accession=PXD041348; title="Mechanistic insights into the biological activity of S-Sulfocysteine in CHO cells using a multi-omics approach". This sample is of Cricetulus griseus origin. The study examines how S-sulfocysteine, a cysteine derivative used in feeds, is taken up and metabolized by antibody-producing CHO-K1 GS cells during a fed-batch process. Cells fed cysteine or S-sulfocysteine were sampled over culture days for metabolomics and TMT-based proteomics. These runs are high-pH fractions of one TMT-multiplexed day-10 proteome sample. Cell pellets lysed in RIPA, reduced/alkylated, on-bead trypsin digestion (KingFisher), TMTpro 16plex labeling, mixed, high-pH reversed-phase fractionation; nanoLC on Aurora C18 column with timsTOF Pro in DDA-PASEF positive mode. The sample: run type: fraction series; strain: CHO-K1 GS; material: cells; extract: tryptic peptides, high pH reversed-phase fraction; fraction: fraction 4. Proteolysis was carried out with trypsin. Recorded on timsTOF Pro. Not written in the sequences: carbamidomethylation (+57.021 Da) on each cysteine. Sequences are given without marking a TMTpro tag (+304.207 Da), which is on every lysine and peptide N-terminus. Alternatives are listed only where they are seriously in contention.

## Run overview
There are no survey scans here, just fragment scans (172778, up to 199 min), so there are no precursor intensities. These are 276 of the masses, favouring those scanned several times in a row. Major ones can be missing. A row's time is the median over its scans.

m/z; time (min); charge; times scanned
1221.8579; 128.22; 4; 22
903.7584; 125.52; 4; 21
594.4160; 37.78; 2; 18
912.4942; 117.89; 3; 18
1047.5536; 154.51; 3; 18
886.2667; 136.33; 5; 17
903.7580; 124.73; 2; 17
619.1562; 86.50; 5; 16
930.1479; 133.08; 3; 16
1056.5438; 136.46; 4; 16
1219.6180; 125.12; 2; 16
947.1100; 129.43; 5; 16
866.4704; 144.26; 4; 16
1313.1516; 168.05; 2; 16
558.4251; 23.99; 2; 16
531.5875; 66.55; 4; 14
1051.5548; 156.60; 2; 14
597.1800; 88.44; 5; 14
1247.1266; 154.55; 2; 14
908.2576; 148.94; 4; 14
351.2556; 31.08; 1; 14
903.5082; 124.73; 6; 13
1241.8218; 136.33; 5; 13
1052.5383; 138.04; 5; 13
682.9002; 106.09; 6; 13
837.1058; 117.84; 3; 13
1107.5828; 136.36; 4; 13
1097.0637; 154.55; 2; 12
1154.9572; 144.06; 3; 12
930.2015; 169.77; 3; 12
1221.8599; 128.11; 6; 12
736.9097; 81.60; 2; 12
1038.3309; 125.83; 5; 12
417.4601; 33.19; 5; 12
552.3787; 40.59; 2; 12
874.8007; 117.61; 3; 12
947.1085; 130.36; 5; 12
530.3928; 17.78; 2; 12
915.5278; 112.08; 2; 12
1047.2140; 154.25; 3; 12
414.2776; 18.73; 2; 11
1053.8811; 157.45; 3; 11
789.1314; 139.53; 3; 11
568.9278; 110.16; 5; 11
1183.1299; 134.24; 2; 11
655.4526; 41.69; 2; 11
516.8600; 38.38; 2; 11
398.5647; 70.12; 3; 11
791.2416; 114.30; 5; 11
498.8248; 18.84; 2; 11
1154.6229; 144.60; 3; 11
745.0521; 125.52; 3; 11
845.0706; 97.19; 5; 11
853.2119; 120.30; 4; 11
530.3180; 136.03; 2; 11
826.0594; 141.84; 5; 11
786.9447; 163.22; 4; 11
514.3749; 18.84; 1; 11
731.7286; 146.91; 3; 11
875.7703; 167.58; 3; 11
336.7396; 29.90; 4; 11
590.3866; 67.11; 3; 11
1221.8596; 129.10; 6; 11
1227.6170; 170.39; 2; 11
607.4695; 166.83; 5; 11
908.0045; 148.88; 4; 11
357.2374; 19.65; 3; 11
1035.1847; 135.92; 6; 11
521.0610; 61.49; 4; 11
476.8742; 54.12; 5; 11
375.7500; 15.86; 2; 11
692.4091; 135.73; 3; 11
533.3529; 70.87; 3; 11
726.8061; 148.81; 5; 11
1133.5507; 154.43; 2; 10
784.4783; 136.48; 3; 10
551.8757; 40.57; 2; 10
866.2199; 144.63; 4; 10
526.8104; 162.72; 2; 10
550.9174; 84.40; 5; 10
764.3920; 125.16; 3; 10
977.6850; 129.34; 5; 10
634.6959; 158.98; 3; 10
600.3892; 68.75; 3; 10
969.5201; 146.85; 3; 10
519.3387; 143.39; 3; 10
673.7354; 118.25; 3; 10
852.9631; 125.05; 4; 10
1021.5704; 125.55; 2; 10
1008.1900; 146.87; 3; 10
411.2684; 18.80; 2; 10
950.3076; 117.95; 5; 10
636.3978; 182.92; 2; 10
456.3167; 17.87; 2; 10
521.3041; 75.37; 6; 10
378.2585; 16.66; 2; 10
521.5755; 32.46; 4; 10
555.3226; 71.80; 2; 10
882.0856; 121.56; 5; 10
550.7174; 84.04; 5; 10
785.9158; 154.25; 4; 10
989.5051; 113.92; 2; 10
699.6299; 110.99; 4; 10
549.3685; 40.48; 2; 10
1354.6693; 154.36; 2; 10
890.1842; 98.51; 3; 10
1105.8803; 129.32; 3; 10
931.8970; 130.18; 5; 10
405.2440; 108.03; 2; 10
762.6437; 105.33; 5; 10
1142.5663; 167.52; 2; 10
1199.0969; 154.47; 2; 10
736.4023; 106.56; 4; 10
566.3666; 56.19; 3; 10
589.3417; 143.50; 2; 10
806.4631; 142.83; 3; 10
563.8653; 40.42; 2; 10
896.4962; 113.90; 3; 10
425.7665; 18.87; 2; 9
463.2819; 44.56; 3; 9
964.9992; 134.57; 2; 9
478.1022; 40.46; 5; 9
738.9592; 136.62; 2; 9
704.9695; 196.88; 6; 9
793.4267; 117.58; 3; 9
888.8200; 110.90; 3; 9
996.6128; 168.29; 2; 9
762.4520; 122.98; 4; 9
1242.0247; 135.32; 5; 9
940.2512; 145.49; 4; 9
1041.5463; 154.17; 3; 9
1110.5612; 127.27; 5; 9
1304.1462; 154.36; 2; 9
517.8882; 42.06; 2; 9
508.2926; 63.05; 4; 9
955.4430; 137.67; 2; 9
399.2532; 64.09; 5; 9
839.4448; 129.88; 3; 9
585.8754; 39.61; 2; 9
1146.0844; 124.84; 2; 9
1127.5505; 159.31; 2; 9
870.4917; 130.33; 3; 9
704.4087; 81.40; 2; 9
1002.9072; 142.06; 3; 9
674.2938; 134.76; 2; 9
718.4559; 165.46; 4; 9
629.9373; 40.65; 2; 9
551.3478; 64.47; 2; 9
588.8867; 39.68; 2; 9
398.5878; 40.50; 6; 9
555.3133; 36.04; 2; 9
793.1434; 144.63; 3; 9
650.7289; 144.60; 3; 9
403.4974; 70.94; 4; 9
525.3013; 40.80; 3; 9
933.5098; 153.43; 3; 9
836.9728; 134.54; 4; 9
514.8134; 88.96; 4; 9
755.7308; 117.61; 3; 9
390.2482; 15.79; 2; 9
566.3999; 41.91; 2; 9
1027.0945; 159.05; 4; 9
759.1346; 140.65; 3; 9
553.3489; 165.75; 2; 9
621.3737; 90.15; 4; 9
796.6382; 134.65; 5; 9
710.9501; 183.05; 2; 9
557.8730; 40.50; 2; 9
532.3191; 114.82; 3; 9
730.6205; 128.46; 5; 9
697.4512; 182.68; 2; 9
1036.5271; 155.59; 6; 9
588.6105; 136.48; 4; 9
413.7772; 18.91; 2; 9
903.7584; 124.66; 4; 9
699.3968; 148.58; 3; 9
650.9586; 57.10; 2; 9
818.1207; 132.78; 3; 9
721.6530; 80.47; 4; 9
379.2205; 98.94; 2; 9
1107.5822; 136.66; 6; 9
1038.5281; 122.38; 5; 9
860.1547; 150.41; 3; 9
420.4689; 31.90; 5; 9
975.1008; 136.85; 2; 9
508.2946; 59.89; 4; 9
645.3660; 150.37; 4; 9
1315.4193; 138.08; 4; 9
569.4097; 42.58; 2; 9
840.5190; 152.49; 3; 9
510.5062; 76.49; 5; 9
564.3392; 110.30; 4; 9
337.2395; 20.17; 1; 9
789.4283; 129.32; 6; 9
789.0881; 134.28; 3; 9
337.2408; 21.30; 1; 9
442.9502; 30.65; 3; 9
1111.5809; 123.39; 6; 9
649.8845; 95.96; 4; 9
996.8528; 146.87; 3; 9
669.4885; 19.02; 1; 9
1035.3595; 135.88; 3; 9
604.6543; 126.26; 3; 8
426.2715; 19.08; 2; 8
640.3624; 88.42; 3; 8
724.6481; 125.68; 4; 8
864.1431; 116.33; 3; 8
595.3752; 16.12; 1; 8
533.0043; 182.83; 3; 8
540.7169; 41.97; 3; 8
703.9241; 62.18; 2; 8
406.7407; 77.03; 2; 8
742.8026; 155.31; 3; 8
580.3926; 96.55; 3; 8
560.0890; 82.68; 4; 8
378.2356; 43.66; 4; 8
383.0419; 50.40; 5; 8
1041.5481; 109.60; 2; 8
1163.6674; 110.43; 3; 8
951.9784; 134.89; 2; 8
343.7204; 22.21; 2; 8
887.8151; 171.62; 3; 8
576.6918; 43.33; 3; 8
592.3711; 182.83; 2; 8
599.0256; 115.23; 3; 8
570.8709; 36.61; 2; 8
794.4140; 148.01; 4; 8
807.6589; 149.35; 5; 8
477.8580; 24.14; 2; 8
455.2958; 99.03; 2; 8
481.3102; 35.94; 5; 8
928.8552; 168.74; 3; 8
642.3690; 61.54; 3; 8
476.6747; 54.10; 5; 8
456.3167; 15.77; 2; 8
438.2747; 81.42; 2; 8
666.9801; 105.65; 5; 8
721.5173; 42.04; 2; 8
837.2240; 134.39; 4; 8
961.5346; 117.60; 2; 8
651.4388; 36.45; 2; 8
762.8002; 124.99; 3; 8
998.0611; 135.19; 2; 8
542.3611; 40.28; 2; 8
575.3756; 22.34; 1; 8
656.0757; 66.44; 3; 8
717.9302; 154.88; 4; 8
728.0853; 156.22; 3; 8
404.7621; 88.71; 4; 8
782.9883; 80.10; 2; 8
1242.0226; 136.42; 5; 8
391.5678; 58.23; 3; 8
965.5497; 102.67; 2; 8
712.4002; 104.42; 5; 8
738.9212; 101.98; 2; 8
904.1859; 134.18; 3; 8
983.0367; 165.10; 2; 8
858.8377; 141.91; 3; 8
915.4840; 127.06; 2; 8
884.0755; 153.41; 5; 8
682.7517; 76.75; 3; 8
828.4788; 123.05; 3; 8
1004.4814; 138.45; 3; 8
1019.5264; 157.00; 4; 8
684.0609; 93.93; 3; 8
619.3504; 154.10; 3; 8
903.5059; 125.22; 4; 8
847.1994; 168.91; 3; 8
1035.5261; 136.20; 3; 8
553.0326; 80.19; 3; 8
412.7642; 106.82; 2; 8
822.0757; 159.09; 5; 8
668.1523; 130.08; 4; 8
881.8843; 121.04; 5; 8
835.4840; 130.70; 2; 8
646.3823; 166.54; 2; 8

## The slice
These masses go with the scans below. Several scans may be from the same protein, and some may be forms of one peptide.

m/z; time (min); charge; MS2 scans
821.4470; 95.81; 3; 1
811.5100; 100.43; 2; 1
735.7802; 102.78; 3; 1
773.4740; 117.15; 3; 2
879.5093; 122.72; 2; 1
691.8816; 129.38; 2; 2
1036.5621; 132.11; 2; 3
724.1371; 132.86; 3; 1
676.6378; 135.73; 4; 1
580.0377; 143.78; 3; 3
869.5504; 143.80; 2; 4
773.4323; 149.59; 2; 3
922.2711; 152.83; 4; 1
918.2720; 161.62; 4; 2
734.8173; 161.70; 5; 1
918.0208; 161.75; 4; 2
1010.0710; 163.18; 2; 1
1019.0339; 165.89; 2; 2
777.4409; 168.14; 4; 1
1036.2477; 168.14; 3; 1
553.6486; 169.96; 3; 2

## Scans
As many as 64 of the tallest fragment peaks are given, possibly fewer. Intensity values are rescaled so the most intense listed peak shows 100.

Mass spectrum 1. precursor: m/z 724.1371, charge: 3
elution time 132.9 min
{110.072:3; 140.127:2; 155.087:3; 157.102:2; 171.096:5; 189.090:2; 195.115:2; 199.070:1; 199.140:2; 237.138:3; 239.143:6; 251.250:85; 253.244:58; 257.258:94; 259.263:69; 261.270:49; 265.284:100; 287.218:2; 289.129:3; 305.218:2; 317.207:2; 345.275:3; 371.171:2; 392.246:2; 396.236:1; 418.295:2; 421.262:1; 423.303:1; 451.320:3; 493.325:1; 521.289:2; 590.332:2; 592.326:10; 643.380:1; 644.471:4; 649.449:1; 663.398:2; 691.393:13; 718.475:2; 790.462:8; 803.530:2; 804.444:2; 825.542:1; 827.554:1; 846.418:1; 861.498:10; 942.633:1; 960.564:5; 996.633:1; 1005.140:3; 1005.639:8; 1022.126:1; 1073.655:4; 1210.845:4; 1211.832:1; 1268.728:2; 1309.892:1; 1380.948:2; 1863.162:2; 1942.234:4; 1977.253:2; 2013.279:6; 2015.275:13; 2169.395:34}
What each peak is: 451.320 y1, 1210.845 y5, 1309.892 y6, 1380.948 y7, 392.246 b1, 521.289 b2, 592.326 b3, 691.393 b4, 790.462 b5, 861.498 b6, 960.564 b7, 1073.655 b8, 663.398 a4
Rank 1: SEAVVAVLLTKK 90%
Protein: Fatty acid synthase (Fasn, G3GXD7)

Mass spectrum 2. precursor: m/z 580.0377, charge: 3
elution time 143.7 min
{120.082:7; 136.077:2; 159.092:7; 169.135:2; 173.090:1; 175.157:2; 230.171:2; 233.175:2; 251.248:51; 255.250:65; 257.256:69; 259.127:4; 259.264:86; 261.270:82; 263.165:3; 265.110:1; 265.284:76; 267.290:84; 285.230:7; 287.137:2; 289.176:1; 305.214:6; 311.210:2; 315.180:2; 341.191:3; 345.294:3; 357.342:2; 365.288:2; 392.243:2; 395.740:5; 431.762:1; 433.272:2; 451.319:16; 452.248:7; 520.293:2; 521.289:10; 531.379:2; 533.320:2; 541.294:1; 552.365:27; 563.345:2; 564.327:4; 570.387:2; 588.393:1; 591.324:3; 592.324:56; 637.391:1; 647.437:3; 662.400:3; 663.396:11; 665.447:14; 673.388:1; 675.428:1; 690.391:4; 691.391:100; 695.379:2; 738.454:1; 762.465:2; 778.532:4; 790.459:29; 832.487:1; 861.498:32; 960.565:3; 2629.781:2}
Relative to scan 1, this peptide measures about 432.30 Da lighter. Shared peaks include scan 1's b1, b2, b3, b4, b5, b6, b7 and y1. Moved by the same mass: that scan's y5 to 778.532 (y4 here).
What each peak is: 451.319 y1, 552.365 y2, 665.447 y3, 778.532 y4, 392.243 b1, 521.289 b2, 592.324 b3, 691.391 b4, 790.459 b5, 861.498 b6, 960.565 b7, 647.437 y3-H2O, 564.327 a3, 663.396 a4, 762.465 a5, 305.214 tag ion
Rank 1: SEAVVAVLLTK 99%
Protein: Fatty acid synthase (Fasn, G3GXD7)

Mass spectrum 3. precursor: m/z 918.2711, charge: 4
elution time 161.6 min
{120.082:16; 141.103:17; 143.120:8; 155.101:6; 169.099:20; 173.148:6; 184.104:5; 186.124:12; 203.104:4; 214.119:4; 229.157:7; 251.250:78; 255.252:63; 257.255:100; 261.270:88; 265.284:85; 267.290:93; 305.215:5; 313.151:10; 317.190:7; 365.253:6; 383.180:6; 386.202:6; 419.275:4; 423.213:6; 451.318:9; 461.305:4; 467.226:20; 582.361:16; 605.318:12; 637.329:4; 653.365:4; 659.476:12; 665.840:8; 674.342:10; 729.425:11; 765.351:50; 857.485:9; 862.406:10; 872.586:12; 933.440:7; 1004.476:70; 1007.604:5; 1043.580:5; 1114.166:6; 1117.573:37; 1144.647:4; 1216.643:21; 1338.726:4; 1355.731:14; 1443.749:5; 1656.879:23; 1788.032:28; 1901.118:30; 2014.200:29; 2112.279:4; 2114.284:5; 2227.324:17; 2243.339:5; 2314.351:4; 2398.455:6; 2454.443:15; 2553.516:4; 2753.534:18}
What each peak is: 451.318 y1, 582.361 y2, 729.425 y3, 857.485 y4, 1043.580 y6, 1144.647 y7, 1355.731 y9, 1788.032 y10, 1901.118 y11, 2014.200 y12, 1007.604 y12^2, 2227.324 y14, 1114.166 y14^2, 2454.443 y17, 2553.516 y18, 605.318 b3, 765.351 b4, 862.406 b5, 933.440 b6, 1004.476 b7, 1117.573 b8, 1216.643 b9, 1443.749 b12, 1656.879 b14, 1338.726 y9-NH3, 214.119 internal-VGG, 313.151 internal-PNT, 659.476 internal-LLK, 120.082 imm. F, 305.215 tag ion
Rank 1: NGECPAALVGGINVLLKPNTSVQFMK 99%
Protein: Fatty acid synthase (Fasn, G3GXD7)

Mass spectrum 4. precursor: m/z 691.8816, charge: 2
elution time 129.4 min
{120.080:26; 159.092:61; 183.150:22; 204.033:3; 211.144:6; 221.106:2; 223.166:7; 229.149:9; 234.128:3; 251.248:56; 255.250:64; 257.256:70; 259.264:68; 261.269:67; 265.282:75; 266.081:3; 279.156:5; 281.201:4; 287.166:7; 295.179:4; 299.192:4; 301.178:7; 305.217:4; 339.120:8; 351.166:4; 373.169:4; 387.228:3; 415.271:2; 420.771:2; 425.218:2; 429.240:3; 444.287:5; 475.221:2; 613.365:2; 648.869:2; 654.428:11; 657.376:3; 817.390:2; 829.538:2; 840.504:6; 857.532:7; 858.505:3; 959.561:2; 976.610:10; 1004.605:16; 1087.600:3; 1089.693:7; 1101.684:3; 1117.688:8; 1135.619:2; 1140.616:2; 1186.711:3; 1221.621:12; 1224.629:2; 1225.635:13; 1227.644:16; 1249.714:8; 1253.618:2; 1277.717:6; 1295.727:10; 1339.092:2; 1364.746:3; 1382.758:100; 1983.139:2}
What each peak is: 266.081 y2, 857.532 b4, 1004.605 b5, 1117.688 b6, 1277.717 b7, 654.428 b3-NH3, 840.504 b4-NH3, 829.538 a4, 976.610 a5, 1089.693 a6, 1249.714 a7, 1382.758 p, 120.080 imm. F, 159.092 imm. W, 305.217 tag ion
Rank 1: RPLWFICS 45%
Protein: Fatty acid synthase (Fasn, G3GXD7), if the peptide is right

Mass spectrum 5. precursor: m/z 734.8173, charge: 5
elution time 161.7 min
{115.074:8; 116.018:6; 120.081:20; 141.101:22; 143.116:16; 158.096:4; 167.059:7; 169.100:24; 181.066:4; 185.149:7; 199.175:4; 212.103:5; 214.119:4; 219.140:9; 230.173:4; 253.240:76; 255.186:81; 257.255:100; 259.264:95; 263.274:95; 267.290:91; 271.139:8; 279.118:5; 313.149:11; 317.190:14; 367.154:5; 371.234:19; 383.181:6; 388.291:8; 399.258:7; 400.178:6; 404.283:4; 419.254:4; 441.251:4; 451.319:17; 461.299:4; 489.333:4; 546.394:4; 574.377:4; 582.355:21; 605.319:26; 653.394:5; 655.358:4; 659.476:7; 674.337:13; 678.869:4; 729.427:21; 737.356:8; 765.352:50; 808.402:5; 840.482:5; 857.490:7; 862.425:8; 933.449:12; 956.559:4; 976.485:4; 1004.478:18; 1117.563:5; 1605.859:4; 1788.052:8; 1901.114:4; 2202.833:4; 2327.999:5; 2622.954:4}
Same neutral mass as scan 3, at another charge and at about the same time. Recurring here: that scan's b7, b8, y1, y2, y3, y4, y10 and y11.
What each peak is: 451.319 y1, 582.355 y2, 729.427 y3, 857.490 y4, 956.559 y5, 1788.052 y10, 1901.114 y11, 419.254 b1, 605.319 b3, 765.352 b4, 933.449 b6, 1004.478 b7, 1117.563 b8, 737.356 a4, 976.485 a7, 214.119 internal-VGG, 313.149 internal-PNT, 659.476 internal-LLK, 120.081 imm. F
Rank 1: NGECPAALVGGINVLLKPNTSVQFMK 99%
Protein: Fatty acid synthase (Fasn, G3GXD7)

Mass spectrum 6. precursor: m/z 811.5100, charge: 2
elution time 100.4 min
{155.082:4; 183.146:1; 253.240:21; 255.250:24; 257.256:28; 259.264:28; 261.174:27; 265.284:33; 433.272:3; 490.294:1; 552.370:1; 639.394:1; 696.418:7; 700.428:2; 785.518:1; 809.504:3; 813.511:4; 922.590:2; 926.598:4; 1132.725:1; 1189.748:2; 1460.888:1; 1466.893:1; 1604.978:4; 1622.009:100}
What each peak is: 552.370 y2, 639.394 y3, 696.418 y4, 809.504 y5, 922.590 y6, 1132.725 y8, 1189.748 y9, 433.272 b1, 490.294 b2, 700.428 b4, 813.511 b5, 926.598 b6, 785.518 a5, 1622.009 p
Rank 1: QGPLLIGSTK 90%
Protein: Fatty acid synthase (Fasn, G3GXD7)

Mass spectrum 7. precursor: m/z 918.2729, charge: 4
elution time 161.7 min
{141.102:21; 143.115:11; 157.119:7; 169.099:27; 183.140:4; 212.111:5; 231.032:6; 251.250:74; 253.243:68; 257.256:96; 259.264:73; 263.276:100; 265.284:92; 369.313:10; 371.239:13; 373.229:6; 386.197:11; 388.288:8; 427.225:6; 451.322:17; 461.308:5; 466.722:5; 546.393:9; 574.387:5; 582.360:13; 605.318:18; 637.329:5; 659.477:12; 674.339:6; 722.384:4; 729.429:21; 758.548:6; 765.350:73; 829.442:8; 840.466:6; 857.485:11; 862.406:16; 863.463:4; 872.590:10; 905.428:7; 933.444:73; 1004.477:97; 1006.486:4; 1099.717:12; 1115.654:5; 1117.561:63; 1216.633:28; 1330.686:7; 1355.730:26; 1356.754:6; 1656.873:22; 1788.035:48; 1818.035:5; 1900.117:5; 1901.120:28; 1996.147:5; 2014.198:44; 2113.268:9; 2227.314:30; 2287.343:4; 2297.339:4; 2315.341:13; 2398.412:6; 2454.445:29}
Same precursor as scan 3 and at about the same time. The peaks in common include that scan's y3, y4, y9, y10, y11, y12, y14 and y17.
What each peak is: 451.322 y1, 582.360 y2, 729.429 y3, 857.485 y4, 1355.730 y9, 1788.035 y10, 1901.120 y11, 2014.198 y12, 2113.268 y13, 2227.314 y14, 2454.445 y17, 605.318 b3, 765.350 b4, 862.406 b5, 933.444 b6, 1004.477 b7, 1117.561 b8, 1216.633 b9, 1330.686 b11, 1656.873 b14, 2315.341 b17, 840.466 y4-NH3, 2297.339 b17-H2O, 2287.343 a17, 141.102 internal-PA-CO, 169.099 internal-PA, 546.393 internal-LK, 659.477 internal-LLK, 758.548 internal-VLLK
Rank 1: NGECPAALVGGINVLLKPNTSVQFMK 99%
Protein: Fatty acid synthase (Fasn, G3GXD7)

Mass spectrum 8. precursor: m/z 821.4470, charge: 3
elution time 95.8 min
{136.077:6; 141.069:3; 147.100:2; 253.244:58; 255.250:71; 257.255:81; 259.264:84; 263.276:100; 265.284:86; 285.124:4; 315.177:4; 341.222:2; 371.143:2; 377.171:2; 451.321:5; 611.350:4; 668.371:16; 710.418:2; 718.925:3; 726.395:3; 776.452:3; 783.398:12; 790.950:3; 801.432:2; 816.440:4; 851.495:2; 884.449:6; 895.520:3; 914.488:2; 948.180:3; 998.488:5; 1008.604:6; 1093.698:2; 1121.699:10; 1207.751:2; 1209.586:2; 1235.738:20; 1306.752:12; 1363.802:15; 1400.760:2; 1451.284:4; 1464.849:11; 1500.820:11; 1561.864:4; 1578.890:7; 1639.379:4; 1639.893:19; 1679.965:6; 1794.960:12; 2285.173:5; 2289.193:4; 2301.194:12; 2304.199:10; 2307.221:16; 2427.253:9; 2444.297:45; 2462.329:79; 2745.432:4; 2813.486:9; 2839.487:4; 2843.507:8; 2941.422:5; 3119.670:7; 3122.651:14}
What each peak is: 451.321 y1, 611.350 y2, 668.371 y3, 783.398 y4, 884.449 y5, 998.488 y6, 1121.699 b7, 1235.738 b8, 1363.802 b10, 1464.849 b11, 1578.890 b12, 1794.960 b14, 1209.586 y9-H2O, 1561.864 b12-NH3, 1093.698 a7, 1207.751 a8, 2462.329 p, 136.077 imm. Y
Rank 1: RVYATILNAGTNTDGCK 99%
Protein: Fatty acid synthase (Fasn, G3GXD7)

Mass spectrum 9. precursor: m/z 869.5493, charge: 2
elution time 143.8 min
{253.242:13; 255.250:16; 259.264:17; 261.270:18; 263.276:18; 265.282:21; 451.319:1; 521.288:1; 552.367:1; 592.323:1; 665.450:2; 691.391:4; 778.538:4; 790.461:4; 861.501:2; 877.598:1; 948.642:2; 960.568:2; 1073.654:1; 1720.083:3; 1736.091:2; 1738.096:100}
The same neutral mass as scan 2, at another charge and at about the same time. Recurring here: scan 2's b4, b5, b6, b7, y1, y2, y3 and y4.
What each peak is: 451.319 y1, 552.367 y2, 665.450 y3, 778.538 y4, 877.598 y5, 948.642 y6, 521.288 b2, 592.323 b3, 691.391 b4, 790.461 b5, 861.501 b6, 960.568 b7, 1073.654 b8, 1738.096 p
Rank 1: SEAVVAVLLTK 90%
Protein: Fatty acid synthase (Fasn, G3GXD7)

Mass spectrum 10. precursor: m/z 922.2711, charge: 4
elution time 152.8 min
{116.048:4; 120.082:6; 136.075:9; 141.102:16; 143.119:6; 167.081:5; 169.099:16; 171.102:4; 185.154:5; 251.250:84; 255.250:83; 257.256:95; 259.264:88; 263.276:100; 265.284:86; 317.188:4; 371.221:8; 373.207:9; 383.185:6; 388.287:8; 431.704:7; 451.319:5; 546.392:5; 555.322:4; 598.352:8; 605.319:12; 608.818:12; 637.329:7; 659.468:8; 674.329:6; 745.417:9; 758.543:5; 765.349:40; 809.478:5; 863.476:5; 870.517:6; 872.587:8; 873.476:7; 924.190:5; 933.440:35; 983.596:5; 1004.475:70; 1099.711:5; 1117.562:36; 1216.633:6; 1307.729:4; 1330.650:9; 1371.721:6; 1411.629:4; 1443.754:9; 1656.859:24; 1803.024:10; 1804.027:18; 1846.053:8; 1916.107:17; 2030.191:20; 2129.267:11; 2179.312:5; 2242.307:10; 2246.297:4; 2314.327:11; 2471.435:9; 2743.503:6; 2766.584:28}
Compared with scan 7, this peptide measures about 15.99 Da heavier. Shared peaks include scan 7's b3, b4, b6, b7, b8, b9, b14 and y1. Shifted by that mass: that scan's y2 to 598.352, y3 to 745.417, y4 to 873.476, y9 to 1371.721, y10 to 1804.027.
What each peak is: 451.319 y1, 598.352 y2, 745.417 y3, 873.476 y4, 1371.721 y9, 1804.027 y10, 2030.191 y12, 2129.267 y13, 605.319 b3, 765.349 b4, 933.440 b6, 1004.475 b7, 1117.562 b8, 1216.633 b9, 1443.754 b12, 1656.859 b14, 809.478 y4-CH4SO, 1307.729 y9-CH4SO, 2179.312 y14-CH4SO, 758.543 internal-VLLK, 120.082 imm. F
Rank 1: NGECPAALVGGINVLLKPNTSVQFM(ox)K 99%
Protein: Fatty acid synthase (Fasn, G3GXD7)

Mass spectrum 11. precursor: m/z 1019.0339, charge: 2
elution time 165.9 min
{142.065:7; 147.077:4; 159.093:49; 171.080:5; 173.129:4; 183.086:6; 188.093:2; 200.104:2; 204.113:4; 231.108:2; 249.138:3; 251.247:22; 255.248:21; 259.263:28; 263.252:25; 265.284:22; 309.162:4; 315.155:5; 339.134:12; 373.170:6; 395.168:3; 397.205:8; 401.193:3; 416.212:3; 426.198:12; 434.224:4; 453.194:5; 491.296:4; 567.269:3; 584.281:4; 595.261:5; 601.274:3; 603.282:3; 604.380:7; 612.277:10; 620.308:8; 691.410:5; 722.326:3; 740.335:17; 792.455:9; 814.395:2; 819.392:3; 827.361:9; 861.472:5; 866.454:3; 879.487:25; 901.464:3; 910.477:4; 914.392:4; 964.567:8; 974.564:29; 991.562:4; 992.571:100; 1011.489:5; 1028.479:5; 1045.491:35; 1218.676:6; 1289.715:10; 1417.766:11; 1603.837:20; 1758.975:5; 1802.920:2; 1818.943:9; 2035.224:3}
What each peak is: 434.224 y4, 620.308 y5, 819.392 y7, 1045.491 y9, 491.296 b1, 604.380 b2, 691.410 b3, 792.455 b4, 879.487 b5, 992.571 b6, 1218.676 b8, 1289.715 b9, 1417.766 b10, 1603.837 b11, 1818.943 b13, 416.212 y4-H2O, 603.282 y5-NH3, 1028.479 y9-NH3, 861.472 b5-H2O, 974.564 b6-H2O, 200.104 internal-AQ, 426.198 internal-PEAQ, 612.277 internal-PEAQW, 740.335 internal-PEAQWQ, 159.093 imm. W
Rank 1: WLSTSIPEAQWQSSL 99%
Protein: Fatty acid synthase (Fasn, G3GXD7)

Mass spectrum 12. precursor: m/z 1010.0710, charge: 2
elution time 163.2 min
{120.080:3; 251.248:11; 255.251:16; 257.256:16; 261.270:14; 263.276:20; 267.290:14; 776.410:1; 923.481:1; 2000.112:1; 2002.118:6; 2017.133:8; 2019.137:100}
What each peak is: 776.410 b4, 923.481 b5, 2019.137 p, 120.080 imm. F
Rank 1: DNLEFFLTNLGK 60%
Protein: Fatty acid synthase (Fasn, G3GXD7), if the peptide is right

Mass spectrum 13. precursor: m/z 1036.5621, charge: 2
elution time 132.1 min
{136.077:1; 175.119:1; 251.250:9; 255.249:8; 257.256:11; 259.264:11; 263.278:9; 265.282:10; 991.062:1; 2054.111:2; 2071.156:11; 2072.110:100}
What each peak is: 175.119 y1, 2072.110 p, 136.077 imm. Y
Rank 1: CSSSLLALQSAYQAIR 60%
Protein: Fatty acid synthase (Fasn, G3GXD7), if the peptide is right

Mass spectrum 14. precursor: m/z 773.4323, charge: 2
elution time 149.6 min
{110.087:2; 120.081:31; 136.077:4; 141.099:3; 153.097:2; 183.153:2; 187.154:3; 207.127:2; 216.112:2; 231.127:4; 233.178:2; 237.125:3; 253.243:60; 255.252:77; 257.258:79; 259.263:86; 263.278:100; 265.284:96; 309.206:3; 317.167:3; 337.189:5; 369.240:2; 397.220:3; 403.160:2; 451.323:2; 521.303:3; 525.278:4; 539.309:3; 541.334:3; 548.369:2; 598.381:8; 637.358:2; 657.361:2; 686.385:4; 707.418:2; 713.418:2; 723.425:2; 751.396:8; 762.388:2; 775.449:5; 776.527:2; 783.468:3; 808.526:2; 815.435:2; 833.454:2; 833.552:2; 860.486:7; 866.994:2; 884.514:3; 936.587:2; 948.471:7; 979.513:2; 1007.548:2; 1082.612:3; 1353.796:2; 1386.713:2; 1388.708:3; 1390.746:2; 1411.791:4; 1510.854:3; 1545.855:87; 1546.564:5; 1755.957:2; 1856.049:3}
What each peak is: 451.323 y1, 598.381 y2, 713.418 y3, 860.486 y4, 1007.548 y5, 539.309 b2, 686.385 b3, 833.454 b4, 948.471 b5, 521.303 b2-H2O, 815.435 b4-H2O, 1545.855 p, 120.081 imm. F
Rank 1: SFFFDFK 55%
Protein: Fatty acid synthase (Fasn, G3GXD7), if the peptide is right

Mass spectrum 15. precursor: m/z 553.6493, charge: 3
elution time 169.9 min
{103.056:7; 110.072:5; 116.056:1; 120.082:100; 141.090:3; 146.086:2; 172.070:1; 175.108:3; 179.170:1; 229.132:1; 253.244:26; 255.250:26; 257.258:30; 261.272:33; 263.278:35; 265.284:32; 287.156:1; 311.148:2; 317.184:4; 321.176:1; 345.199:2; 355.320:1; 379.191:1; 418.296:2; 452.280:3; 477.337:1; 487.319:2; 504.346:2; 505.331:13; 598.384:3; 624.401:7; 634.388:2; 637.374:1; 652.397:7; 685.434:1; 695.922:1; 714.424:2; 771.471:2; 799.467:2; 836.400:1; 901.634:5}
What each peak is: 598.384 y2, 418.296 b1, 505.331 b2, 652.397 b3, 799.467 b4, 487.319 b2-H2O, 634.388 b3-H2O, 477.337 a2, 624.401 a3, 771.471 a4, 120.082 imm. F
Rank 1: LSFFFDFK 99%
Protein: Fatty acid synthase (Fasn, G3GXD7)

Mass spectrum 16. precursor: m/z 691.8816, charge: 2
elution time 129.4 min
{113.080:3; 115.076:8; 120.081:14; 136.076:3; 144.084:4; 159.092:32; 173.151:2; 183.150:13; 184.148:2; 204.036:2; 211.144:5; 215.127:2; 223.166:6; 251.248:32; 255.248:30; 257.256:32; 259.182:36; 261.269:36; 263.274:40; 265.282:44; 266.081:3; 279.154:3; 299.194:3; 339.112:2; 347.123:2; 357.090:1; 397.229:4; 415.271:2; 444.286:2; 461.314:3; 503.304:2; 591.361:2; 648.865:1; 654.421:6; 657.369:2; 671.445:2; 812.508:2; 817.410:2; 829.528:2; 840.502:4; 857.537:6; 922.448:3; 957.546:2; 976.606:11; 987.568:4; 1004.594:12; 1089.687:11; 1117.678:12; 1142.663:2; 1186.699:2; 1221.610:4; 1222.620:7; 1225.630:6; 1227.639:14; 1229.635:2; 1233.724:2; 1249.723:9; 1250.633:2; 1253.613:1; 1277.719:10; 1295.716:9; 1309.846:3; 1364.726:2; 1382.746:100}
What each peak is: 266.081 y2, 922.448 y7, 461.314 b1, 671.445 b3, 857.537 b4, 1004.594 b5, 1117.678 b6, 1277.719 b7, 654.421 b3-NH3, 840.502 b4-NH3, 987.568 b5-NH3, 976.606 a5, 1089.687 a6, 1249.723 a7, 1382.746 p, 120.081 imm. F, 159.092 imm. W
Rank 1: RPLWFICS 65%
Protein: Fatty acid synthase (Fasn, G3GXD7), if the peptide is right

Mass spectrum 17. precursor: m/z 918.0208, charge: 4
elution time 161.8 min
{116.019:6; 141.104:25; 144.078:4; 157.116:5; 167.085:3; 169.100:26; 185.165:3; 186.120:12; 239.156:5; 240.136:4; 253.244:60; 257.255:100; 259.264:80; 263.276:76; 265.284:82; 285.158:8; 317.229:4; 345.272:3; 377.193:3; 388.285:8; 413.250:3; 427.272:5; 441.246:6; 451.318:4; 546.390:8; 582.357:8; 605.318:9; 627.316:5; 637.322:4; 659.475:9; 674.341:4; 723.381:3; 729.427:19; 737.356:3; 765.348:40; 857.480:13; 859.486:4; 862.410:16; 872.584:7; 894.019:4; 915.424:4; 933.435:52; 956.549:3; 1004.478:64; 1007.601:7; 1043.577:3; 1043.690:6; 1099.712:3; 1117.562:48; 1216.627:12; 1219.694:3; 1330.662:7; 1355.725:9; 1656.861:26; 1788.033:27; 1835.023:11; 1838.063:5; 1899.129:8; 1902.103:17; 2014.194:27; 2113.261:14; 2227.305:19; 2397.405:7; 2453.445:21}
What each peak is: 451.318 y1, 582.357 y2, 729.427 y3, 857.480 y4, 956.549 y5, 1043.577 y6, 605.318 b3, 765.348 b4, 862.410 b5, 933.435 b6, 1004.478 b7, 1117.562 b8, 1216.627 b9, 1330.662 b11, 1656.861 b14, 915.424 b6-H2O, 737.356 a4, 659.475 internal-LLK
Rank 1: NGECPAALVGGINVLLKP(ox)N(-nh3)TSVQFMK 40%
Protein: Fatty acid synthase (Fasn, G3GXD7), if the peptide is right

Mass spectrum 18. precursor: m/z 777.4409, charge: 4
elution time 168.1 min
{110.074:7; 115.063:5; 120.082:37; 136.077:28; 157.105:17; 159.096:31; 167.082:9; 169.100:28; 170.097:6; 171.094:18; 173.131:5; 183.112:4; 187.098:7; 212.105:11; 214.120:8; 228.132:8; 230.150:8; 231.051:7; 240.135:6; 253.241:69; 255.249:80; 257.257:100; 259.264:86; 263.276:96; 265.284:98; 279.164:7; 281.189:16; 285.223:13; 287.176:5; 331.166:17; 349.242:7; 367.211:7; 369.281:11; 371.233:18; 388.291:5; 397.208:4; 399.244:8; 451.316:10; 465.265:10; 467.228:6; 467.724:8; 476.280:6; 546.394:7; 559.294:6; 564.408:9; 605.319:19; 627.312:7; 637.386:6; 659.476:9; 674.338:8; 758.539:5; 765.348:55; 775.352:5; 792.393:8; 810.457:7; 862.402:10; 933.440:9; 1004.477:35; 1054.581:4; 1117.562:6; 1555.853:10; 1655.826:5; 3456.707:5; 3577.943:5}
Relative to scan 5, the neutral mass is about 563.32 Da lighter. Recurring here: that scan's b3, b4, b6, b7 and b8.
What each peak is: 792.393 y7, 476.280 b2, 605.319 b3, 765.348 b4, 862.402 b5, 933.440 b6, 1004.477 b7, 1117.562 b8, 775.352 y7-NH3, 120.082 imm. F
Rank 1: NGECPAALVGGINVLLKPNTSVQF 90%
Protein: Fatty acid synthase (Fasn, G3GXD7)

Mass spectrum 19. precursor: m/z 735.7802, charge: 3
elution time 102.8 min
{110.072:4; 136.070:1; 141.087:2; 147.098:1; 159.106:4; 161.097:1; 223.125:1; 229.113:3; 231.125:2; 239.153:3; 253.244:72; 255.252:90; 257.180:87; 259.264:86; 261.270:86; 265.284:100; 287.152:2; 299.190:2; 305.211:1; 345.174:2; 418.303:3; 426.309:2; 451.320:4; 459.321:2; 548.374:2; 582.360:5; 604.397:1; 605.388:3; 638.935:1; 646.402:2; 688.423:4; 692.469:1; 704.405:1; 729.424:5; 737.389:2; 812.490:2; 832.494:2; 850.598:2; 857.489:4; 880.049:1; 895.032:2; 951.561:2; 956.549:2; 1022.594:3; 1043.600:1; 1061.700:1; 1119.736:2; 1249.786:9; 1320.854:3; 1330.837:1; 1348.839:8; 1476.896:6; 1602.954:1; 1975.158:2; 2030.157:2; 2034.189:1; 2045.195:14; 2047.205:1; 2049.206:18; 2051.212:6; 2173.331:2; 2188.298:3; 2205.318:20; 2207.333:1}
Compared with scan 5, this peptide measures about 1464.73 Da lighter. Recurring here: scan 5's y1, y2, y3, y4 and y5.
What each peak is: 451.320 y1, 582.360 y2, 729.424 y3, 857.489 y4, 956.549 y5, 1043.600 y6, 418.303 b1, 850.598 b2, 1061.700 b4, 1249.786 b6, 1348.839 b7, 1476.896 b8, 812.490 b9^2, 1330.837 b7-H2O, 1320.854 a7, 2205.318 p
Rank 1: LKPNTSVQFMK 90%
Protein: Fatty acid synthase (Fasn, G3GXD7)

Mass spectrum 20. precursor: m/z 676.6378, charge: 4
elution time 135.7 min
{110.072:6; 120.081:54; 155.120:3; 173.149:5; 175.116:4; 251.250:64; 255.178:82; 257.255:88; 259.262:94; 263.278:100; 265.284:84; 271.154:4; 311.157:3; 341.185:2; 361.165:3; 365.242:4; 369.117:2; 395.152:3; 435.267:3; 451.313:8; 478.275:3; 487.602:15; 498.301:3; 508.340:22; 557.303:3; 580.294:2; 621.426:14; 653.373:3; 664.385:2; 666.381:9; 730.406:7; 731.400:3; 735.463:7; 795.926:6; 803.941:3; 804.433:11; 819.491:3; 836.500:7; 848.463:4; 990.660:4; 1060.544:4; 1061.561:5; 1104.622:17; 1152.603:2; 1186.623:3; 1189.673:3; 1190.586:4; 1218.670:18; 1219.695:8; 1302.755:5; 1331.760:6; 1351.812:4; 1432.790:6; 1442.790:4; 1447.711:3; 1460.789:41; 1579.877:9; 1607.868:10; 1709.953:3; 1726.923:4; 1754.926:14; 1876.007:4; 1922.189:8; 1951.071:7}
What each peak is: 451.313 y1, 508.340 y2, 621.426 y3, 735.463 y4, 836.500 y5, 557.303 b2, 1104.622 b4, 1218.670 b5, 1331.760 b6, 666.381 b6^2, 1460.789 b7, 487.602 b7^3, 1607.868 b8, 804.433 b8^2, 1754.926 b9, 819.491 y5-NH3, 1442.790 b7-H2O, 795.926 b8-NH3^2, 1951.071 b11-H2O, 1432.790 a7, 1726.923 a9, 110.072 imm. H, 120.081 imm. F
Rank 1: DHKDNLEFFLTNLGK 99%
Protein: Fatty acid synthase (Fasn, G3GXD7)

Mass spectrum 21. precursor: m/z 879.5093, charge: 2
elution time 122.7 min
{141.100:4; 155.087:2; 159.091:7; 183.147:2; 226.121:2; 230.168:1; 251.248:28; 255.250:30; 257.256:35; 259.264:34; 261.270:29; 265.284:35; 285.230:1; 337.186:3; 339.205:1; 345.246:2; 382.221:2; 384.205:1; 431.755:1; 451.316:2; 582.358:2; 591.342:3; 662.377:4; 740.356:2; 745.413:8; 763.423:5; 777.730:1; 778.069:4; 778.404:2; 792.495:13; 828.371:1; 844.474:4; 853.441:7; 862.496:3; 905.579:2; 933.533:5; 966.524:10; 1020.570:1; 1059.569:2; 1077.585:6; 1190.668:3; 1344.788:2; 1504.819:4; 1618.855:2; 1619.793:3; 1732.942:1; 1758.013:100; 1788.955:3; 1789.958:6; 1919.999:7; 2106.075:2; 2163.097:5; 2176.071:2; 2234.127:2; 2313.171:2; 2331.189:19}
What each peak is: 451.316 y1, 582.358 y2, 792.495 y4, 905.579 y5, 740.356 b4, 853.441 b5, 966.524 b6, 1758.013 p
Rank 1: SSCTIIPLMK 90%
Protein: Fatty acid synthase (Fasn, G3GXD7)

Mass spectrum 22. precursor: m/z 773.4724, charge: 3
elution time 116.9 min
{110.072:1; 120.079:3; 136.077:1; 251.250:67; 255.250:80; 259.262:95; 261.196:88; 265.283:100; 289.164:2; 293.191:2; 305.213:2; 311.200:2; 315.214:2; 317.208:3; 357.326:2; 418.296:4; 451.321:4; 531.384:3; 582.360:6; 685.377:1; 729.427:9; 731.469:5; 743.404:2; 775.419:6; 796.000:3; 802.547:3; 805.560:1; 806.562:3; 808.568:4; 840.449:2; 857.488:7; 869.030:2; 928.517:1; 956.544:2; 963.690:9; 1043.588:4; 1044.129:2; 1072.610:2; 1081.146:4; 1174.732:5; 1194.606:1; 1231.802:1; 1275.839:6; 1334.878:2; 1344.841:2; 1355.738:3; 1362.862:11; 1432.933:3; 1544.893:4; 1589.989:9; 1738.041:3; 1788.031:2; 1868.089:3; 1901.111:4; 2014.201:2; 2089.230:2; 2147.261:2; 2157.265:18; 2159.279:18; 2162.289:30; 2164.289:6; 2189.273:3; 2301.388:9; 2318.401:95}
Against scan 19, this peptide measures about 113.08 Da heavier. Recurring here: scan 19's b1, y1, y2, y3, y4, y5 and y6. Moved by the same mass, divided by the ion's charge: that scan's b2 to 963.690 (b3 here), b6 to 1362.862 (b7 here), b8 to 1589.989 (b9 here), b9^2 to 869.030 (b10^2 here).
What each peak is: 451.321 y1, 582.360 y2, 729.427 y3, 857.488 y4, 956.544 y5, 1043.588 y6, 1355.738 y9, 1788.031 y10, 1901.111 y11, 418.296 b1, 531.384 b2, 963.690 b3, 1275.839 b6, 1362.862 b7, 731.469 b8^2, 1589.989 b9, 869.030 b10^2, 1868.089 b11, 1344.841 b7-H2O, 2318.401 p, 120.079 imm. F, 305.213 tag ion
Rank 1: LLKPNTSVQFMK 90%
Protein: Fatty acid synthase (Fasn, G3GXD7)

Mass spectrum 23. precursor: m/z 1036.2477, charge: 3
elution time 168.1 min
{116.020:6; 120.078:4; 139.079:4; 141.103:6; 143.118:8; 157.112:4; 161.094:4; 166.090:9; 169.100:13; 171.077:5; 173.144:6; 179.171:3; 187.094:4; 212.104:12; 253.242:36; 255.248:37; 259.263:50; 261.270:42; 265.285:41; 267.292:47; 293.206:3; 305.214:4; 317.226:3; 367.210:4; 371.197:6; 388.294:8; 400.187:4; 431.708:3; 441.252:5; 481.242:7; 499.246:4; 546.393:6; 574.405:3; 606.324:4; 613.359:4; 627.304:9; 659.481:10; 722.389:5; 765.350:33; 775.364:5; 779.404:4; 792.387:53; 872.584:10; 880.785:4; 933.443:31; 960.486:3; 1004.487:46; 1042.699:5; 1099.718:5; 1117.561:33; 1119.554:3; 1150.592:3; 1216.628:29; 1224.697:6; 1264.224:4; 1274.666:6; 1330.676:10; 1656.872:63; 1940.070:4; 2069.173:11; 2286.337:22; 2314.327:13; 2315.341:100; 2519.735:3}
Same neutral mass as scan 18, in a different charge state and at about the same time. The peaks in common include scan 18's b4, b6, b7, b8 and y7.
What each peak is: 792.387 y7, 1224.697 y8, 765.350 b4, 933.443 b6, 1004.487 b7, 1117.561 b8, 1216.628 b9, 1330.676 b11, 1656.872 b14, 2315.341 b17, 775.364 y7-NH3, 212.104 internal-PN, 546.393 internal-LK, 659.481 internal-LLK, 120.078 imm. F, 305.214 tag ion
Rank 1: NGECPAALVGGINVLLKPNTSVQF 90%
Protein: Fatty acid synthase (Fasn, G3GXD7)

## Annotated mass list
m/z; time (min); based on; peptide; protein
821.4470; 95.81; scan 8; RVYATILNAGTNTDGCK; Fasn
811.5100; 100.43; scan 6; QGPLLIGSTK; Fasn
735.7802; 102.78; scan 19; LKPNTSVQFMK; Fasn
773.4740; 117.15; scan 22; LLKPNTSVQFMK; Fasn
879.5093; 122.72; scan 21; SSCTIIPLMK; Fasn
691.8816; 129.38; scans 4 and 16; RPLWFICS (uncertain); Fasn, if the peptide is right
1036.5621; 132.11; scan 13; CSSSLLALQSAYQAIR (uncertain); Fasn, if the peptide is right
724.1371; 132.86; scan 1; SEAVVAVLLTKK; Fasn
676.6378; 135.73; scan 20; DHKDNLEFFLTNLGK; Fasn
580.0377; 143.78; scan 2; SEAVVAVLLTK; Fasn
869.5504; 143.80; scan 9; SEAVVAVLLTK; Fasn
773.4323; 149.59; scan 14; SFFFDFK (uncertain); Fasn, if the peptide is right
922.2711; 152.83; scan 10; NGECPAALVGGINVLLKPNTSVQFM(ox)K; Fasn
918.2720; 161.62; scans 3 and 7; NGECPAALVGGINVLLKPNTSVQFMK; Fasn
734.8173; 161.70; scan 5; NGECPAALVGGINVLLKPNTSVQFMK; Fasn
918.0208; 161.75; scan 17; NGECPAALVGGINVLLKP(ox)N(-nh3)TSVQFMK (only a guess); Fasn, if the peptide is right
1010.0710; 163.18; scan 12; DNLEFFLTNLGK (uncertain); Fasn, if the peptide is right
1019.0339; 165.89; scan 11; WLSTSIPEAQWQSSL; Fasn
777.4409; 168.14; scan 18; NGECPAALVGGINVLLKPNTSVQF; Fasn
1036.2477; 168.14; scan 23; NGECPAALVGGINVLLKPNTSVQF; Fasn
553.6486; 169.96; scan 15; LSFFFDFK; Fasn

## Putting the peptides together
- Scans 1, 2, 3, 5, 6, 7, 8, 9, 10, 11, 15, 18, 19, 20, 21, 22 and 23: 12 peptides of Fatty acid synthase (Fasn, G3GXD7). These scans cover residues 144-151, 177-202, 225-236, 241-257, 317-326, 712-726, 777-786 and 788-802 of its 2503 residues. Scans 4, 12, 13, 14, 16 and 17 may belong here too.